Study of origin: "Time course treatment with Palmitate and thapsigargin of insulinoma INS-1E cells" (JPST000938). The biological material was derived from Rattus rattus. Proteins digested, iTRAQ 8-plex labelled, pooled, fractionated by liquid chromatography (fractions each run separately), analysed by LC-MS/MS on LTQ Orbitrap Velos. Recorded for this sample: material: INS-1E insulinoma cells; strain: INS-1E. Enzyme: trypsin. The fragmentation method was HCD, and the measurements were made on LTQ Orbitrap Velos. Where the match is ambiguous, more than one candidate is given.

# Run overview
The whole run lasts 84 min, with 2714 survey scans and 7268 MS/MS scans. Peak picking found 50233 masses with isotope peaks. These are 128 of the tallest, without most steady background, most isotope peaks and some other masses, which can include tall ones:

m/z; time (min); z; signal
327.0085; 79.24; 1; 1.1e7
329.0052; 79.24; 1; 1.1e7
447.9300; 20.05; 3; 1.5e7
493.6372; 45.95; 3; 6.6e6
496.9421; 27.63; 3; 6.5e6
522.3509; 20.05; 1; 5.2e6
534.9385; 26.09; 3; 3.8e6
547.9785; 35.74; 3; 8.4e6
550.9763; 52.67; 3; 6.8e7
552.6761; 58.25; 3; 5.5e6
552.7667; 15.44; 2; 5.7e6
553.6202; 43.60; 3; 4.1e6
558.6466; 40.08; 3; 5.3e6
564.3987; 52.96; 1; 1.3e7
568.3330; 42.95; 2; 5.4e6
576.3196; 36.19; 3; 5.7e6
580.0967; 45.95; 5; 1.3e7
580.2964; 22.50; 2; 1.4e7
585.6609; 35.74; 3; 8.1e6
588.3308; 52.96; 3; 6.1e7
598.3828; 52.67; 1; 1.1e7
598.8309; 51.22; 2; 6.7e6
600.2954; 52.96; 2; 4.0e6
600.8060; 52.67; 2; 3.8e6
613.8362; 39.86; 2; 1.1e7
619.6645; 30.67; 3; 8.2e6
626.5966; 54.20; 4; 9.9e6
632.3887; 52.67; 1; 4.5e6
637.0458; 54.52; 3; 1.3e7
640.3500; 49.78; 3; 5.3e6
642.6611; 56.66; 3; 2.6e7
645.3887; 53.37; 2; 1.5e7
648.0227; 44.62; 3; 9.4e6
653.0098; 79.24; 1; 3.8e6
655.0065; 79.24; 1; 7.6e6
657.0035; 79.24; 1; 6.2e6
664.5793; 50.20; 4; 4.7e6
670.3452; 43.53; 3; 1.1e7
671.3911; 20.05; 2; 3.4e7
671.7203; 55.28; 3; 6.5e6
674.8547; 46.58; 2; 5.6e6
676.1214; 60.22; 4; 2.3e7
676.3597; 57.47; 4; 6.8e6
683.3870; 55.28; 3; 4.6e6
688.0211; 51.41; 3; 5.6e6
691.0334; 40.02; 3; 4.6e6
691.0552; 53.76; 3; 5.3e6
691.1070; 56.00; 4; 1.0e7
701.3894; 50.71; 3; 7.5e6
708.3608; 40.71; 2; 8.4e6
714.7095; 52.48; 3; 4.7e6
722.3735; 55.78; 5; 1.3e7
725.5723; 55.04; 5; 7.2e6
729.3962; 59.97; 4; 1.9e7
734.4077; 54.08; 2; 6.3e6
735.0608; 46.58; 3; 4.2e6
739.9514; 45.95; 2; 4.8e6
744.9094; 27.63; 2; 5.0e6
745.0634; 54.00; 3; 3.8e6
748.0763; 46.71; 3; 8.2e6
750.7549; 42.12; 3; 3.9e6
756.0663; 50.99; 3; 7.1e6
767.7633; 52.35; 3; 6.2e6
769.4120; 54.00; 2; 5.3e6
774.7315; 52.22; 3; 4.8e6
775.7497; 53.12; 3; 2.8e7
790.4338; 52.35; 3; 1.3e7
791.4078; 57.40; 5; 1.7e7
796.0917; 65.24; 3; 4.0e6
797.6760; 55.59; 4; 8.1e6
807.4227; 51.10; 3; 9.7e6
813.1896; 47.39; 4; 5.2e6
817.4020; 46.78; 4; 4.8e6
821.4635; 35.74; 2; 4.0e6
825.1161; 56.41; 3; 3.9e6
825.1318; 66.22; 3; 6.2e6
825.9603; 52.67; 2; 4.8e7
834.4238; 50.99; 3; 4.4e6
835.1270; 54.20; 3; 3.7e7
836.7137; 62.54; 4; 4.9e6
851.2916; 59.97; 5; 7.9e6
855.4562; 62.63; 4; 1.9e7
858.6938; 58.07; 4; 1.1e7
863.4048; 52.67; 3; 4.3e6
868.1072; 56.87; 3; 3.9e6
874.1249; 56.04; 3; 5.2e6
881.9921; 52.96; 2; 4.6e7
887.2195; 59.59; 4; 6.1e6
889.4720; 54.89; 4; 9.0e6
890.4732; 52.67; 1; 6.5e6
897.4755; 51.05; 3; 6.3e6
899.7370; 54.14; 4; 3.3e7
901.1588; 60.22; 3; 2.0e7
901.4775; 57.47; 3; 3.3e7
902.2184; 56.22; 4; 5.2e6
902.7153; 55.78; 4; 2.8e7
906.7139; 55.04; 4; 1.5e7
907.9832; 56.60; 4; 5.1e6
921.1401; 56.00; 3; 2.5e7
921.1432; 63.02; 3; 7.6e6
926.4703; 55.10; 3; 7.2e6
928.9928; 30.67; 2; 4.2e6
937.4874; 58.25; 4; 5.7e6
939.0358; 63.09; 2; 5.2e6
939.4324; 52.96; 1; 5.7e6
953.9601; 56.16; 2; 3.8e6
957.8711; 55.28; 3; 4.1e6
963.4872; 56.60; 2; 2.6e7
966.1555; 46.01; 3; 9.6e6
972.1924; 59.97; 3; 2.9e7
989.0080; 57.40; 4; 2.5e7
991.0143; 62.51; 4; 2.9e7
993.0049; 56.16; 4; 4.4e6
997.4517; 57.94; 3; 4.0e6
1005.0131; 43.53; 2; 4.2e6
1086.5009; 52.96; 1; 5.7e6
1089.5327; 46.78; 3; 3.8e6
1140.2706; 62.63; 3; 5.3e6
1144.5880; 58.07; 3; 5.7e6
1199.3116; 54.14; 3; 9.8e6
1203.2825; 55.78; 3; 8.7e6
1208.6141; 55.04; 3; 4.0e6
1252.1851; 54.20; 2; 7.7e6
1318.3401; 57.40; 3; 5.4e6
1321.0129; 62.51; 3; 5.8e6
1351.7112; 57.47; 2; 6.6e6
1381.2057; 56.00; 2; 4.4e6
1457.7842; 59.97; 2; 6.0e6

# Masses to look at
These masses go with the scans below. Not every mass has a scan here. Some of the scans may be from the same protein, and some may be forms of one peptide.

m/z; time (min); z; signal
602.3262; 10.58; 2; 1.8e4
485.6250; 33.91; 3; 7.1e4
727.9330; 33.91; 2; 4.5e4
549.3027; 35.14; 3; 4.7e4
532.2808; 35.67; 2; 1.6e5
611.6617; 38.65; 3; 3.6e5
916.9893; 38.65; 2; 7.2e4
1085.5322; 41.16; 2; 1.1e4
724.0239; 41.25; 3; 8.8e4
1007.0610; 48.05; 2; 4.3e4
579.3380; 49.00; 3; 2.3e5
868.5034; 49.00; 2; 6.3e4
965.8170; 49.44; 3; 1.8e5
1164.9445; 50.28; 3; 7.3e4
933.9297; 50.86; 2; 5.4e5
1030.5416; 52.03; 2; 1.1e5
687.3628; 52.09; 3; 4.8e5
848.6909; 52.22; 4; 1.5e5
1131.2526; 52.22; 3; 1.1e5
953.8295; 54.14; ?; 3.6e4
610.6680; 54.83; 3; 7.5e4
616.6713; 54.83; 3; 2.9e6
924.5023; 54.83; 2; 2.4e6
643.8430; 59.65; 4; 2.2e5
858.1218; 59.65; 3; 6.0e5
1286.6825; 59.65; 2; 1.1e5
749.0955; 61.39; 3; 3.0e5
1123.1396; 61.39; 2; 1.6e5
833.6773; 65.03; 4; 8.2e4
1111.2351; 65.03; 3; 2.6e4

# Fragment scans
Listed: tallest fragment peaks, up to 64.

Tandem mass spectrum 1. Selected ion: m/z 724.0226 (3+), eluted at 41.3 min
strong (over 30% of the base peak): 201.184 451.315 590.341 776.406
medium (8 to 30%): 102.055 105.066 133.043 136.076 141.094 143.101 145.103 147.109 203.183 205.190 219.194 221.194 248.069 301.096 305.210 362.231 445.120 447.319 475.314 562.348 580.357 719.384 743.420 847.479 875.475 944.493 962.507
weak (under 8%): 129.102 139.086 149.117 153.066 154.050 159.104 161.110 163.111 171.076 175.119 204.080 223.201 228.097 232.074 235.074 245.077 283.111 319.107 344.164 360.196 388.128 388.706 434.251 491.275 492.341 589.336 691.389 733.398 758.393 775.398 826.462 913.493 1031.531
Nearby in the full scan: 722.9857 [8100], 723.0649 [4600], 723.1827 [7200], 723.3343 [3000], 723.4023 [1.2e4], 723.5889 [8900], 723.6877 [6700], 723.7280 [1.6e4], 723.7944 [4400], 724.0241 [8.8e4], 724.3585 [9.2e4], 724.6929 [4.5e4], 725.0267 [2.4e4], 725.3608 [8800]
Assigned peaks: 451.315 (y1), 580.357 (y2), 743.420 (y3), 362.231 (b1), 475.314 (b2), 590.341 (b3), 719.384 (b4), 776.406 (b5), 875.475 (b6), 962.507 (b7), 826.462 (y4-CH4SO), 913.493 (y5-CH4SO), 758.393 (b5-H2O), 944.493 (b7-H2O), 447.319 (a2), 562.348 (a3), 691.389 (a4), 847.479 (a6), 204.080 (int C[+57.0215]A-CO), 232.074 (int C[+57.0215]A), 235.074 (int SM[+15.9949]), 245.077 (int DE), 248.069 (int SC[+57.0215]), 301.096 (int SC[+57.0215]A-H2O), 319.107 (int SC[+57.0215]A), 102.055 (immonium E), 133.043 (immonium C(cam)), 136.076 (immonium Y), 305.210 (whole tag)
Best match: [+304.2054]-GLDEGVSC[+57.0215]ASM[+15.9949]YEK[+304.2054], 0.99

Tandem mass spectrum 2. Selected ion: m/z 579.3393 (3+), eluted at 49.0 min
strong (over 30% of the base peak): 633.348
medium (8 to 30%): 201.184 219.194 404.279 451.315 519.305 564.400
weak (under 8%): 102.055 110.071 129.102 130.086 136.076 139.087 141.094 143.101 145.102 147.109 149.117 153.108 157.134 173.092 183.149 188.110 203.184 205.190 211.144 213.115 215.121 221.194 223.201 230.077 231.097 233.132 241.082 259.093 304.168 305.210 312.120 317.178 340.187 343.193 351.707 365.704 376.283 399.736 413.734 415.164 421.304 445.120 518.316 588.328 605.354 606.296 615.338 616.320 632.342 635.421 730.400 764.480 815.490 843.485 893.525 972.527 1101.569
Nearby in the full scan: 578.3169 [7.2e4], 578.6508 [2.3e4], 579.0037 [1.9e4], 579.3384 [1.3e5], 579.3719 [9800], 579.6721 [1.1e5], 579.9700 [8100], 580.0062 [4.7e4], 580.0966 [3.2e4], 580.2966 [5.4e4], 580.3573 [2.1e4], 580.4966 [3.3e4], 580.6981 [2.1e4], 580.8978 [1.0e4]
Assigned peaks: 451.315 (y1), 564.400 (y2), 764.480 (y4), 893.525 (y5), 404.279 (b1), 519.305 (b2), 633.348 (b3), 730.400 (b4), 843.485 (b5), 972.527 (b6), 1101.569 (b7), 615.338 (b3-H2O), 616.320 (b3-NH3), 376.283 (a1), 605.354 (a3), 815.490 (a5), 183.149 (int PL-CO), 211.144 (int PL), 230.077 (int DN), 231.097 (int EE-CO), 241.082 (int EE-H2O), 259.093 (int EE), 340.187 (int PLE), 102.055 (immonium E), 305.210 (whole tag)
Best match: [+304.2054]-VDNPLEEAIK[+304.2054], 0.99

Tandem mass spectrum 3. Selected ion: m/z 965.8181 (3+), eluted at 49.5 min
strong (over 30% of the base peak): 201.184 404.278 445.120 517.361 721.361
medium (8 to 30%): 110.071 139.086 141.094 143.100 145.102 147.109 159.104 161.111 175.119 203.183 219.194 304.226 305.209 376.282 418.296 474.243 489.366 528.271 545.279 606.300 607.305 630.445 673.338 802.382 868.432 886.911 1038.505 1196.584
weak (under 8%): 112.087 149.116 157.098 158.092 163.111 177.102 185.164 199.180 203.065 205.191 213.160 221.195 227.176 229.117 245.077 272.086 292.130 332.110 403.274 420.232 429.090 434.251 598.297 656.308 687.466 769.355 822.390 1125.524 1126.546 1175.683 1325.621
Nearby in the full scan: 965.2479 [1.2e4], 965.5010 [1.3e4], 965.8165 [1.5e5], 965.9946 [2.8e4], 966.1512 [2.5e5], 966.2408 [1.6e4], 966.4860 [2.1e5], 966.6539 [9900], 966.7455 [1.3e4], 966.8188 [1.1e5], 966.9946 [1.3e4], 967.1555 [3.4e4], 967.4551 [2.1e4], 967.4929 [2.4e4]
Assigned peaks: 175.119 (y1), 474.243 (y6), 545.279 (y7), 673.338 (y8), 802.382 (y9), 528.271 (y11++), 607.305 (y13++), 721.361 (y15++), 822.390 (y17++), 886.911 (y18++), 404.278 (b1), 517.361 (b2), 630.445 (b3), 687.466 (b4), 158.092 (y1-NH3), 656.308 (y8-NH3), 1038.505 (y11-NH3), 1196.584 (y13-NH3), 598.297 (y13-H2O++), 376.282 (a1), 489.366 (a2), 199.180 (int LL-CO), 203.065 (int SD), 227.176 (int LL), 229.117 (int VE), 245.077 (int DE), 292.130 (int GFS), 332.110 (int SDE), 112.087 (immonium R-NH3), 305.209 (whole tag)
Best match: [+304.2054]-VLLGFSSDESDVEASPREQAGGGGAR, 0.99

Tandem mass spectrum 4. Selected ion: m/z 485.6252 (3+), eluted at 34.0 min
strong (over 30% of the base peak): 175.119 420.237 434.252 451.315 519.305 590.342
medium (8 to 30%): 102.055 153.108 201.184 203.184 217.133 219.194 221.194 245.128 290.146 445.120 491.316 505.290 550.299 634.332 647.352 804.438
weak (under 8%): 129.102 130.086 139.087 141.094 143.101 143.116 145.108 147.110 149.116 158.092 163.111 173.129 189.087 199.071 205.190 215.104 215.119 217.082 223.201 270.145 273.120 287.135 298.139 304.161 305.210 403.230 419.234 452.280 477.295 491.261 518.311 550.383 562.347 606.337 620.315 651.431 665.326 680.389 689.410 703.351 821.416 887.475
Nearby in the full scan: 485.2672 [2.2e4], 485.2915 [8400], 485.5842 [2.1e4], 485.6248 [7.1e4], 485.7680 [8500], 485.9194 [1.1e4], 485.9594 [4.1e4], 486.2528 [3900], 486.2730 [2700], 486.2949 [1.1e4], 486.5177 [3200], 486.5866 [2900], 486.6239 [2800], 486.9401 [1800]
Assigned peaks: 451.315 (y1), 550.383 (y2), 651.431 (y3), 420.237 (b1), 519.305 (b2), 590.342 (b3), 689.410 (b4), 804.438 (b5), 887.475 (b6-H2O), 562.347 (a3), 189.087 (int DT-CO), 199.071 (int DT-H2O), 215.104 (int VD), 217.082 (int DT), 305.210 (whole tag)
Best match: [+304.2054]-DVAVDTVK[+304.2054], 0.99

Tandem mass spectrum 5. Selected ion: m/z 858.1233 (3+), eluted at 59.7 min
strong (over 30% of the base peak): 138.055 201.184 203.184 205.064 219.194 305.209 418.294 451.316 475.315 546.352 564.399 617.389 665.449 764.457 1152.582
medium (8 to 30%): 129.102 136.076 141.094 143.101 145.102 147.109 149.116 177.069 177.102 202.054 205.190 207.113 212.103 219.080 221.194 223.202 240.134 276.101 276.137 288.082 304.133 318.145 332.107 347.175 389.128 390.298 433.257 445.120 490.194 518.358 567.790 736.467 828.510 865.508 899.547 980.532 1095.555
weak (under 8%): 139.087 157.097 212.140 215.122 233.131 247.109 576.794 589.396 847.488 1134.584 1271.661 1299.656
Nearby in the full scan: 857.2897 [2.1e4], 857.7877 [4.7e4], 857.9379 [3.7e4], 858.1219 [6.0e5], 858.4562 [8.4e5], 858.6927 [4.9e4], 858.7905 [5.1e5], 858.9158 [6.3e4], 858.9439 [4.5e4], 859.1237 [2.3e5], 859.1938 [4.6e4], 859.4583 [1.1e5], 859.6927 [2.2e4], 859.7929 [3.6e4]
Assigned peaks: 451.316 (y1), 564.399 (y2), 665.449 (y3), 828.510 (y4), 899.547 (y5), 418.294 (b1), 475.315 (b2), 546.352 (b3), 617.389 (b4), 764.457 (b5), 865.508 (b6), 980.532 (b7), 1095.555 (b8), 1152.582 (b9), 1299.656 (b10), 847.488 (b6-H2O), 390.298 (a1), 518.358 (a3), 589.396 (a4), 736.467 (a5), 1271.661 (a10), 129.102 (int GV-CO), 157.097 (int GV), 177.069 (int M[+15.9949]G-CO), 205.064 (int M[+15.9949]G), 219.080 (int AM[+15.9949]), 276.101 (int AM[+15.9949]G), 276.137 (int GFA), 288.082 (int DDG), 304.133 (int M[+15.9949]GV), 332.107 (int TDD), 347.175 (int GAAF), 389.128 (int TDDG), 136.076 (immonium Y), 305.209 (whole tag)
Best match: [+304.2054]-IGAAFTDDGFAM[+15.9949]GVAYTLK[+304.2054], 0.99

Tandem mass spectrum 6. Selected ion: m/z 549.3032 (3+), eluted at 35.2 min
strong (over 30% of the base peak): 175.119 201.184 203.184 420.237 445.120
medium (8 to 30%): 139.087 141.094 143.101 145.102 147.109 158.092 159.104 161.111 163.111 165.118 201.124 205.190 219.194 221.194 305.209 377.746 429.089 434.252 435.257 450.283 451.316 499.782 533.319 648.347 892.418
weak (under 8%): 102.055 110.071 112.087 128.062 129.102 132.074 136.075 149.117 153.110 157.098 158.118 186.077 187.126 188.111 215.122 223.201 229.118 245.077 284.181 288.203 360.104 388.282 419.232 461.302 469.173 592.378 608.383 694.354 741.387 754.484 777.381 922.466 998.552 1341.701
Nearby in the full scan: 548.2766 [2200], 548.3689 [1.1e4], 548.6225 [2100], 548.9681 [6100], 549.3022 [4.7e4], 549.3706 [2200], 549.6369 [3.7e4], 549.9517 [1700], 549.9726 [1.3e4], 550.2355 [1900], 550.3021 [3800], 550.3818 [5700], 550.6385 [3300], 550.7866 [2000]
Assigned peaks: 175.119 (y1), 754.484 (y3), 377.746 (y3++), 435.257 (y4++), 998.552 (y5), 499.782 (y5++), 420.237 (b1), 533.319 (b2), 648.347 (b3), 777.381 (b4), 892.418 (b5), 158.092 (y1-NH3), 360.104 (int DED), 102.055 (immonium E), 112.087 (immonium R-NH3), 305.209 (whole tag)
Best match: [+304.2054]-DIDEDFK[+304.2054]R, 0.99

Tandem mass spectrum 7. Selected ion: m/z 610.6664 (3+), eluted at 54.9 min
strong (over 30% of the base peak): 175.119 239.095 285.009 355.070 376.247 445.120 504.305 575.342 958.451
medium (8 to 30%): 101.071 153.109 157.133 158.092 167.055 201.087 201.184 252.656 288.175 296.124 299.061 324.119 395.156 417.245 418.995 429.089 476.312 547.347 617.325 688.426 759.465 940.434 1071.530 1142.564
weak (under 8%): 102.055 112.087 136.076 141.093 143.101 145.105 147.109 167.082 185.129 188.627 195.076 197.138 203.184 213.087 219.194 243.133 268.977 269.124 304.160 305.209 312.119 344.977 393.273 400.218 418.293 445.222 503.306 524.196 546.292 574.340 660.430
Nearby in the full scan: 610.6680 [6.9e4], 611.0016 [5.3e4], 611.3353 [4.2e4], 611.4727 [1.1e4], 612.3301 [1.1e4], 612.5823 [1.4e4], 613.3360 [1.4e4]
Assigned peaks: 175.119 (y1), 304.160 (y2), 417.245 (y3), 546.292 (y4), 617.325 (y5), 958.451 (y8), 1071.530 (y9), 1142.564 (y10), 376.247 (b1), 504.305 (b2), 575.342 (b3), 688.426 (b4), 759.465 (b5), 158.092 (y1-NH3), 400.218 (y3-NH3), 940.434 (y8-H2O), 476.312 (a2), 547.347 (a3), 660.430 (a4), 157.133 (int AL-CO), 185.129 (int AL), 195.076 (int ET[-18.0106]-H2O), 201.087 (int EA), 213.087 (int ET[-18.0106]), 243.133 (int IE), 101.071 (immonium Q), 102.055 (immonium E), 112.087 (immonium R-NH3), 305.209 (whole tag)
Best match: [+304.2054]-AQALAIET[-18.0106]EAELER, 0.40; else [+304.2054]-AQALAIETE[-18.0106]AELER, 0.25; else [+304.2054]-AQALAIE[-18.0106]TEAELER, 0.25

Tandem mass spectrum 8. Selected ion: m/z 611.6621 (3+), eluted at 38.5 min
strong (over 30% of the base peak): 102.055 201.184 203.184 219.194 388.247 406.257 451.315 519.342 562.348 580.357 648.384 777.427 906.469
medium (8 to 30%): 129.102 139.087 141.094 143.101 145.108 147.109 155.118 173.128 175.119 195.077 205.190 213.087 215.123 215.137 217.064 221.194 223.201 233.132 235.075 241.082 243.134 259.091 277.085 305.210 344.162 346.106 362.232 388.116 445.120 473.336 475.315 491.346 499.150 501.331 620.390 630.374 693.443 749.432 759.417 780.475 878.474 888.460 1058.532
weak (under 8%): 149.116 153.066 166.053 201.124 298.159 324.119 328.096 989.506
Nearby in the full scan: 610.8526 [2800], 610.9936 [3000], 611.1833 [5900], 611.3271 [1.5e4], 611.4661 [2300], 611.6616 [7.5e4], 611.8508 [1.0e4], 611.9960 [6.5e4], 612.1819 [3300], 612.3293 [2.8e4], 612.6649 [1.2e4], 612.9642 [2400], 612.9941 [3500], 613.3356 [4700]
Assigned peaks: 451.315 (y1), 580.357 (y2), 693.443 (y3), 780.475 (y4), 406.257 (b1), 519.342 (b2), 648.384 (b3), 777.427 (b4), 906.469 (b5), 562.348 (y2-H2O), 501.331 (b2-H2O), 630.374 (b3-H2O), 759.417 (b4-H2O), 888.460 (b5-H2O), 989.506 (b6-CH4SO), 491.346 (a2), 620.390 (a3), 749.432 (a4), 878.474 (a5), 173.128 (int SL-CO), 201.124 (int SL), 215.137 (int LE-CO), 217.064 (int M[+15.9949]S-H2O), 235.075 (int M[+15.9949]S), 241.082 (int EE-H2O), 243.134 (int LE), 259.091 (int EE), 277.085 (int EM[+15.9949]), 102.055 (immonium E), 305.210 (whole tag)
Best match: [+304.2054]-TLEEEM[+15.9949]SLEK[+304.2054], 0.99

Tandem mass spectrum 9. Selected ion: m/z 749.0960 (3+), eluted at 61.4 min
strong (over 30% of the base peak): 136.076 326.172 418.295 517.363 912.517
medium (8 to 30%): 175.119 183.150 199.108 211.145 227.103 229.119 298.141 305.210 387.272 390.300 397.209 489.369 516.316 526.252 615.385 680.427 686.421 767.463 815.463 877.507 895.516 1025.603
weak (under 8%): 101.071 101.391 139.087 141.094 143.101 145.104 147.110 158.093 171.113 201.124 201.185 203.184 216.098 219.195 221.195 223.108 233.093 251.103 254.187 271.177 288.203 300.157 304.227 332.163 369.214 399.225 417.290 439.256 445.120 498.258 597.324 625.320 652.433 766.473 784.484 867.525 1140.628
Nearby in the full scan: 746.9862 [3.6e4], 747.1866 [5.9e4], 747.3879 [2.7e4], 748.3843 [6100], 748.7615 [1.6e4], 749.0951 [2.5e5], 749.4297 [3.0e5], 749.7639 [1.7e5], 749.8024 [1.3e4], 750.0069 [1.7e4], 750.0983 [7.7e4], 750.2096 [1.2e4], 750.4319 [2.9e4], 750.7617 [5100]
Assigned peaks: 175.119 (y1), 288.203 (y2), 387.272 (y3), 516.316 (y4), 615.385 (y5), 686.421 (y6), 815.463 (y7), 912.517 (y8), 1025.603 (y9), 1140.628 (y10), 418.295 (b1), 517.363 (b2), 680.427 (b3), 767.463 (b4), 895.516 (b5), 158.093 (y1-NH3), 271.177 (y2-NH3), 877.507 (b5-H2O), 390.300 (a1), 489.369 (a2), 652.433 (a3), 867.525 (a5), 171.113 (int AV), 183.150 (int PL-CO), 199.108 (int PE-CO), 201.124 (int LD-CO), 211.145 (int PL), 216.098 (int SQ), 223.108 (int YS-CO), 227.103 (int PE), 229.119 (int LD), 233.093 (int YS-H2O), 251.103 (int YS), 298.141 (int PEA), 300.157 (int EAV), 326.172 (int PLD), 397.209 (int PEAV), 399.225 (int AVEV), 439.256 (int PLDL), 526.252 (int PEAVE), 625.320 (int PEAVEV), 101.071 (immonium Q), 136.076 (immonium Y), 305.210 (whole tag)
Best match: [+304.2054]-LVYSQPLDLPEAVEVIR, 0.99

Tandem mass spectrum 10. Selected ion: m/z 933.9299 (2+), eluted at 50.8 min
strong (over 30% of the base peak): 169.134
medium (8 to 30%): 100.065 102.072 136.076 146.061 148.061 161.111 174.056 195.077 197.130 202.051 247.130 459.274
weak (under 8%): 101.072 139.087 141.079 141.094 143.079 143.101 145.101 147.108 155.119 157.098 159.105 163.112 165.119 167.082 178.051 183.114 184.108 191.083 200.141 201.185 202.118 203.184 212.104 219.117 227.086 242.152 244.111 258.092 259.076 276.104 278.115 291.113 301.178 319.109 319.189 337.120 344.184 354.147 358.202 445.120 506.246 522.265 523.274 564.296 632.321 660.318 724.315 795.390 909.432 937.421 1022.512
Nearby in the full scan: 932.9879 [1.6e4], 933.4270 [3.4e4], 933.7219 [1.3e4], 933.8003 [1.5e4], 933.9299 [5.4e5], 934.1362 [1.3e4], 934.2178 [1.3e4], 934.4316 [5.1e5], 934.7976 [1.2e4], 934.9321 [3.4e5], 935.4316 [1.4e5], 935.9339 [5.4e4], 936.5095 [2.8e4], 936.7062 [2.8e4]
Assigned peaks: -
Best match: no reliable match

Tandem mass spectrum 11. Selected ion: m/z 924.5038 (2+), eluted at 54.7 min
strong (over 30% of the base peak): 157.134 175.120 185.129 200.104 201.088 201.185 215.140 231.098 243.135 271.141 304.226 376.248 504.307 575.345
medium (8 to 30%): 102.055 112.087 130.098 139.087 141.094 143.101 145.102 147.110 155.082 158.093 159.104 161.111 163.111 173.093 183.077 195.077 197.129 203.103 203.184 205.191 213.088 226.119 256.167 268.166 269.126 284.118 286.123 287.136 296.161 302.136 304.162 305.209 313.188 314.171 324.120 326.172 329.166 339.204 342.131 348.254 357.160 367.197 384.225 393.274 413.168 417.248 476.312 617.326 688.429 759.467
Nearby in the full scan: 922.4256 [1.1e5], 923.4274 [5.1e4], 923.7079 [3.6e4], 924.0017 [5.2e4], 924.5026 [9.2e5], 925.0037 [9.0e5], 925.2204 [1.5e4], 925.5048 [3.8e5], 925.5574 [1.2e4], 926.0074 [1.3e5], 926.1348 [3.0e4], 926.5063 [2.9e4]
Assigned peaks: 175.120 (y1), 304.162 (y2), 417.248 (y3), 617.326 (y5), 376.248 (b1), 504.307 (b2), 575.345 (b3), 688.429 (b4), 759.467 (b5), 158.093 (y1-NH3), 287.136 (y2-NH3), 348.254 (a1), 476.312 (a2), 256.167 (int ALA), 296.161 (int AIE-H2O), 302.136 (int TEA), 313.188 (int QAL), 314.171 (int AIE), 384.225 (int QALA), 102.055 (immonium E), 112.087 (immonium R-NH3), 305.209 (whole tag)
Best match: [+304.2054]-AQALAIETEAELER, 0.99

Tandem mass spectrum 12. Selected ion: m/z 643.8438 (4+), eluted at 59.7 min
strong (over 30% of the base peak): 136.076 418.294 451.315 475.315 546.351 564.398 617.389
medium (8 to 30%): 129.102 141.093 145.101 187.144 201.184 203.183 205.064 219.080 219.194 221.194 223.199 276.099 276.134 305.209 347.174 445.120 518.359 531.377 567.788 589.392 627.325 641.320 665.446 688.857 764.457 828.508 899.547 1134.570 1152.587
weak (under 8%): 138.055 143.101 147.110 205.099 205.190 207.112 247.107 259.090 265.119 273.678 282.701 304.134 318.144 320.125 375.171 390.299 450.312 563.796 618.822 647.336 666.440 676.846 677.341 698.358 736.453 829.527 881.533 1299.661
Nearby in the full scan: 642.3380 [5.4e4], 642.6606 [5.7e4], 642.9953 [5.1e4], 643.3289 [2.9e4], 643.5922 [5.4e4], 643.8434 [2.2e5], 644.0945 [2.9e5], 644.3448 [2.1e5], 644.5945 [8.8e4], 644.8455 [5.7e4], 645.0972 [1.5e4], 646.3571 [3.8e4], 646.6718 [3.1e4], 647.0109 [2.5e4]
Same neutral mass as scan 5, at another charge and at about the same time. Recurring here: scan 5's b4, b5, b9, y1, y2, y3, y4 and y5.
Assigned peaks: 451.315 (y1), 564.398 (y2), 282.701 (y2++), 665.446 (y3), 828.508 (y4), 899.547 (y5), 418.294 (b1), 475.315 (b2), 546.351 (b3), 617.389 (b4), 764.457 (b5), 1152.587 (b9), 881.533 (y5-H2O), 1134.570 (b9-H2O), 390.299 (a1), 518.359 (a3), 589.392 (a4), 736.453 (a5), 205.064 (int M[+15.9949]G), 205.099 (int GF), 219.080 (int AM[+15.9949]), 247.107 (int YT-H2O), 265.119 (int YT), 276.099 (int AM[+15.9949]G), 276.134 (int GFA), 304.134 (int M[+15.9949]GV), 320.125 (int DGF), 347.174 (int GAAF), 375.171 (int AM[+15.9949]GV), 136.076 (immonium Y), 305.209 (whole tag), 666.440 (y3 iso1)
Best match: [+304.2054]-IGAAFTDDGFAM[+15.9949]GVAYTLK[+304.2054], 0.99

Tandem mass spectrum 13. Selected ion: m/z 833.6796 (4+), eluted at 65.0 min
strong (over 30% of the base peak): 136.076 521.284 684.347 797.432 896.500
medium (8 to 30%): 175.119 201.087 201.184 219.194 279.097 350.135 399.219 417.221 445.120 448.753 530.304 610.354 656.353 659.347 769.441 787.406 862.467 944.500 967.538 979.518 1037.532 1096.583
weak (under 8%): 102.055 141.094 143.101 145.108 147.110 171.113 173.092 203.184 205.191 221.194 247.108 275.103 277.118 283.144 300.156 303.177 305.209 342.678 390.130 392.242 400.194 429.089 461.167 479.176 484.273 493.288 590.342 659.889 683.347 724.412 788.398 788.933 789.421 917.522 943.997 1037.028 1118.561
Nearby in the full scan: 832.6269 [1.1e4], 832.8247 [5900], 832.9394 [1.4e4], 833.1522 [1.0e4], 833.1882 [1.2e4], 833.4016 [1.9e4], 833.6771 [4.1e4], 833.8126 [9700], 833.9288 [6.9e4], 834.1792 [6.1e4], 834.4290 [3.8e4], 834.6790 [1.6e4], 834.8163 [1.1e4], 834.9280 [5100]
Assigned peaks: 175.119 (y1), 303.177 (y2), 417.221 (y3), 530.304 (y4), 659.347 (y5), 787.406 (y6), 610.354 (y7++), 659.889 (y8++), 724.412 (y9++), 788.933 (y10++), 862.467 (y11++), 943.997 (y12++), 979.518 (y13++), 1037.028 (y14++), 1118.561 (y15++), 392.242 (b1), 521.284 (b2), 684.347 (b3), 797.432 (b4), 896.500 (b5), 967.538 (b6), 1096.583 (b7), 400.194 (y3-NH3), 493.288 (a2), 656.353 (a3), 769.441 (a4), 171.113 (int VA), 173.092 (int AE-CO), 201.087 (int AE), 277.118 (int FE), 279.097 (int YD), 300.156 (int VAE), 350.135 (int YDA), 479.176 (int AEYD), 102.055 (immonium E), 136.076 (immonium Y), 305.209 (whole tag), 788.398 (y6 iso1), 944.500 (y12++ iso1), 1037.532 (y14++ iso1)
Best match: [+304.2054]-SEYIVAEYDAYFEEVK[+304.2054]QEINQR, 0.99

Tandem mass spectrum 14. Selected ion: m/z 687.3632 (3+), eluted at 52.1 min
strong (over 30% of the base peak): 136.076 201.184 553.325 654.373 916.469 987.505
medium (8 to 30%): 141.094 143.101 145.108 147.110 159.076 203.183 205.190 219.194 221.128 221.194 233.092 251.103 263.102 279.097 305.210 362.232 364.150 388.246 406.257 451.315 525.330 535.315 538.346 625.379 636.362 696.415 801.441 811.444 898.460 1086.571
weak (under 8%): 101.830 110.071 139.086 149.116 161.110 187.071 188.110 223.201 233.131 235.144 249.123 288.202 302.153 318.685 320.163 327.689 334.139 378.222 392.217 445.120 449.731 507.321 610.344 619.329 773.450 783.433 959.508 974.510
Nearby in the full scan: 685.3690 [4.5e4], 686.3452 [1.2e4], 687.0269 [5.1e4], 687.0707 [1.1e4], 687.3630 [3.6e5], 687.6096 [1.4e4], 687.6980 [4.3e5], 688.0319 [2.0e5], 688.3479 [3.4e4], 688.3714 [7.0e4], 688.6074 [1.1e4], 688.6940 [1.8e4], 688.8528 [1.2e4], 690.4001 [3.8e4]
Assigned peaks: 451.315 (y1), 538.346 (y2), 625.379 (y3), 696.415 (y4), 811.444 (y5), 974.510 (y6), 406.257 (b1), 553.325 (b2), 654.373 (b3), 801.441 (b4), 916.469 (b5), 987.505 (b6), 1086.571 (b7), 535.315 (b2-H2O), 636.362 (b3-H2O), 783.433 (b4-H2O), 898.460 (b5-H2O), 525.330 (a2), 773.450 (a4), 959.508 (a6), 159.076 (int AS), 187.071 (int DA), 221.128 (int FT-CO), 249.123 (int FT), 251.103 (int YD-CO), 263.102 (int FD), 279.097 (int YD), 334.139 (int FDA), 364.150 (int TFD), 136.076 (immonium Y), 305.210 (whole tag)
Best match: [+304.2054]-TFTFDAVYDASSK[+304.2054], 0.99

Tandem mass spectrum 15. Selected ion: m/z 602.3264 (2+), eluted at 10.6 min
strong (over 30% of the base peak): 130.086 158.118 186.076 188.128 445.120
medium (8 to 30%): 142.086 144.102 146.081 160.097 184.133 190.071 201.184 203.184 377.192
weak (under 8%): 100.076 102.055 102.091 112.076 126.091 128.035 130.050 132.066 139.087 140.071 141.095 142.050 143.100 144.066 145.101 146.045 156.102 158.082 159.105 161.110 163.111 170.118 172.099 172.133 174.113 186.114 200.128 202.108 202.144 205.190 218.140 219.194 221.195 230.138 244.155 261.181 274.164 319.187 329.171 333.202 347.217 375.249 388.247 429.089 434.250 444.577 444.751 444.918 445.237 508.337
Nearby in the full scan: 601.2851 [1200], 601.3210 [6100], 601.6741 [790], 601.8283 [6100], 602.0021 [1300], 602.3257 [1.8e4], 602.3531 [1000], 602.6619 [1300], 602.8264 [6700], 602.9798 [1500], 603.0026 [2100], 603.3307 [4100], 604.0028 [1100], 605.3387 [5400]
Assigned peaks: -
Best match: no peptide assigned

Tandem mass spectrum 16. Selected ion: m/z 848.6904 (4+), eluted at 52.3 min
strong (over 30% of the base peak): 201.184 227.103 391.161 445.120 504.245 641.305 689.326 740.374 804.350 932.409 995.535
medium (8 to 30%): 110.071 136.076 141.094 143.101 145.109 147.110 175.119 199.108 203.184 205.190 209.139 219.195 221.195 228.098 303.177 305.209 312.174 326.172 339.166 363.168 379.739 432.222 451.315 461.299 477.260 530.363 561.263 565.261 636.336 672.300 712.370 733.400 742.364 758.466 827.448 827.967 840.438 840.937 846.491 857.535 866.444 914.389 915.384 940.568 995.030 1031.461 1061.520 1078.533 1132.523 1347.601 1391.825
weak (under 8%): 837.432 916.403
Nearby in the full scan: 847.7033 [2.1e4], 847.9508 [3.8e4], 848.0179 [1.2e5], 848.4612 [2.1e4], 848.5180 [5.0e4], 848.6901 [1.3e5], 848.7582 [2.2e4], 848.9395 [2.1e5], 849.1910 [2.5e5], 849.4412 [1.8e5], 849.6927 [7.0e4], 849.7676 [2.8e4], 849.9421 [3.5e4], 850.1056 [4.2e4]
Assigned peaks: 175.119 (y1), 303.177 (y2), 432.222 (y3), 561.263 (y4), 689.326 (y5), 804.350 (y6), 932.409 (y7), 1132.523 (y9), 995.030 (y14++), 228.098 (b2), 391.161 (b3), 504.245 (b4), 641.305 (b5), 740.374 (b6), 837.432 (b7), 1078.533 (b10), 672.300 (y5-NH3), 914.389 (y7-H2O), 915.384 (y7-NH3), 742.364 (b14-NH3++), 363.168 (a3), 712.370 (a6), 199.108 (int PE-CO), 227.103 (int PE), 326.172 (int PEV), 339.166 (int PPGS), 530.363 (int PK[+304.2054]), 565.261 (int PPGSPE), 758.466 (int EVPK[+304.2054]), 857.535 (int PK[+304.2054]LDV), 110.071 (immonium H), 136.076 (immonium Y), 305.209 (whole tag), 995.535 (y14++ iso1)
Best match: [+42.0106]-ANYIHVPPGSPEVPK[+304.2054]LDVTVQDQEEQR, 0.99

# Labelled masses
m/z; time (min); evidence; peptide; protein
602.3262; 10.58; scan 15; unlabelled; -
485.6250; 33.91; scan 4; [+304.2054]-DVAVDTVK[+304.2054]; Synj1
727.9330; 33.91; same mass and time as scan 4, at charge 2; [+304.2054]-DVAVDTVK[+304.2054]; Synj1
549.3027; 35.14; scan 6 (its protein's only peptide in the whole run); [+304.2054]-DIDEDFK[+304.2054]R; Atl2 (rests on one peptide)
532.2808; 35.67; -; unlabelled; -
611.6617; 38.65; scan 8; [+304.2054]-TLEEEM[+15.9949]SLEK[+304.2054]; Synj1
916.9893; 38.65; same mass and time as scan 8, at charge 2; [+304.2054]-TLEEEM[+15.9949]SLEK[+304.2054]; Synj1
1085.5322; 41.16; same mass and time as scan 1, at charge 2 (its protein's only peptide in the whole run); [+304.2054]-GLDEGVSC[+57.0215]ASM[+15.9949]YEK[+304.2054]; Atp13a3 (rests on one peptide)
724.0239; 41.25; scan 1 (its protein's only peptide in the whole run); [+304.2054]-GLDEGVSC[+57.0215]ASM[+15.9949]YEK[+304.2054]; Atp13a3 (rests on one peptide)
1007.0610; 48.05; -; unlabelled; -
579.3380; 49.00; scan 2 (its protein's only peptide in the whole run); [+304.2054]-VDNPLEEAIK[+304.2054]; Naa16 (rests on one peptide)
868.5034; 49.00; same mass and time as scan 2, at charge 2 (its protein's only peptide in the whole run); [+304.2054]-VDNPLEEAIK[+304.2054]; Naa16 (rests on one peptide)
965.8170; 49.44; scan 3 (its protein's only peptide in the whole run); [+304.2054]-VLLGFSSDESDVEASPREQAGGGGAR; Lemd3 (rests on one peptide)
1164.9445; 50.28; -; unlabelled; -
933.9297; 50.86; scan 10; unlabelled; -
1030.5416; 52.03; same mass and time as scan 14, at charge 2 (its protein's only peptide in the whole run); [+304.2054]-TFTFDAVYDASSK[+304.2054]; Kif3c (rests on one peptide)
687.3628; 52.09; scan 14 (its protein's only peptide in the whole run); [+304.2054]-TFTFDAVYDASSK[+304.2054]; Kif3c (rests on one peptide)
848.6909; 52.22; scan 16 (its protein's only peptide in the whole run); [+42.0106]-ANYIHVPPGSPEVPK[+304.2054]LDVTVQDQEEQR; Etnk1 (rests on one peptide)
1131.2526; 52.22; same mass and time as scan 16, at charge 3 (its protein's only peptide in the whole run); [+42.0106]-ANYIHVPPGSPEVPK[+304.2054]LDVTVQDQEEQR; Etnk1 (rests on one peptide)
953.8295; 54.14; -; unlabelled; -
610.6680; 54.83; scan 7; [+304.2054]-AQALAIET[-18.0106]EAELER (site uncertain); Mvp
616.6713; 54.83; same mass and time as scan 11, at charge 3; [+304.2054]-AQALAIETEAELER; Mvp
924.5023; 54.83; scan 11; [+304.2054]-AQALAIETEAELER; Mvp
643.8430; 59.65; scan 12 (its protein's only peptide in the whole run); [+304.2054]-IGAAFTDDGFAM[+15.9949]GVAYTLK[+304.2054]; Washc4 (rests on one peptide)
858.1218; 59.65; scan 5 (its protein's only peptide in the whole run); [+304.2054]-IGAAFTDDGFAM[+15.9949]GVAYTLK[+304.2054]; Washc4 (rests on one peptide)
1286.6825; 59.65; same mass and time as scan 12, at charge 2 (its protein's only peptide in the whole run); [+304.2054]-IGAAFTDDGFAM[+15.9949]GVAYTLK[+304.2054]; Washc4 (rests on one peptide)
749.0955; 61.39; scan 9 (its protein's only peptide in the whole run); [+304.2054]-LVYSQPLDLPEAVEVIR; Dmxl2 (rests on one peptide)
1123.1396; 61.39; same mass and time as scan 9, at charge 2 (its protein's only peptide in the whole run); [+304.2054]-LVYSQPLDLPEAVEVIR; Dmxl2 (rests on one peptide)
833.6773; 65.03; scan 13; [+304.2054]-SEYIVAEYDAYFEEVK[+304.2054]QEINQR; Kalrn
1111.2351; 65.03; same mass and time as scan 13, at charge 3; [+304.2054]-SEYIVAEYDAYFEEVK[+304.2054]QEINQR; Kalrn

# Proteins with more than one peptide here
- Scans 4 and 8: 2 peptides of Synaptojanin-1 (Synj1, Q62910, Rattus norvegicus). These scans cover residues 652-659 and 976-985 of its 1574 residues.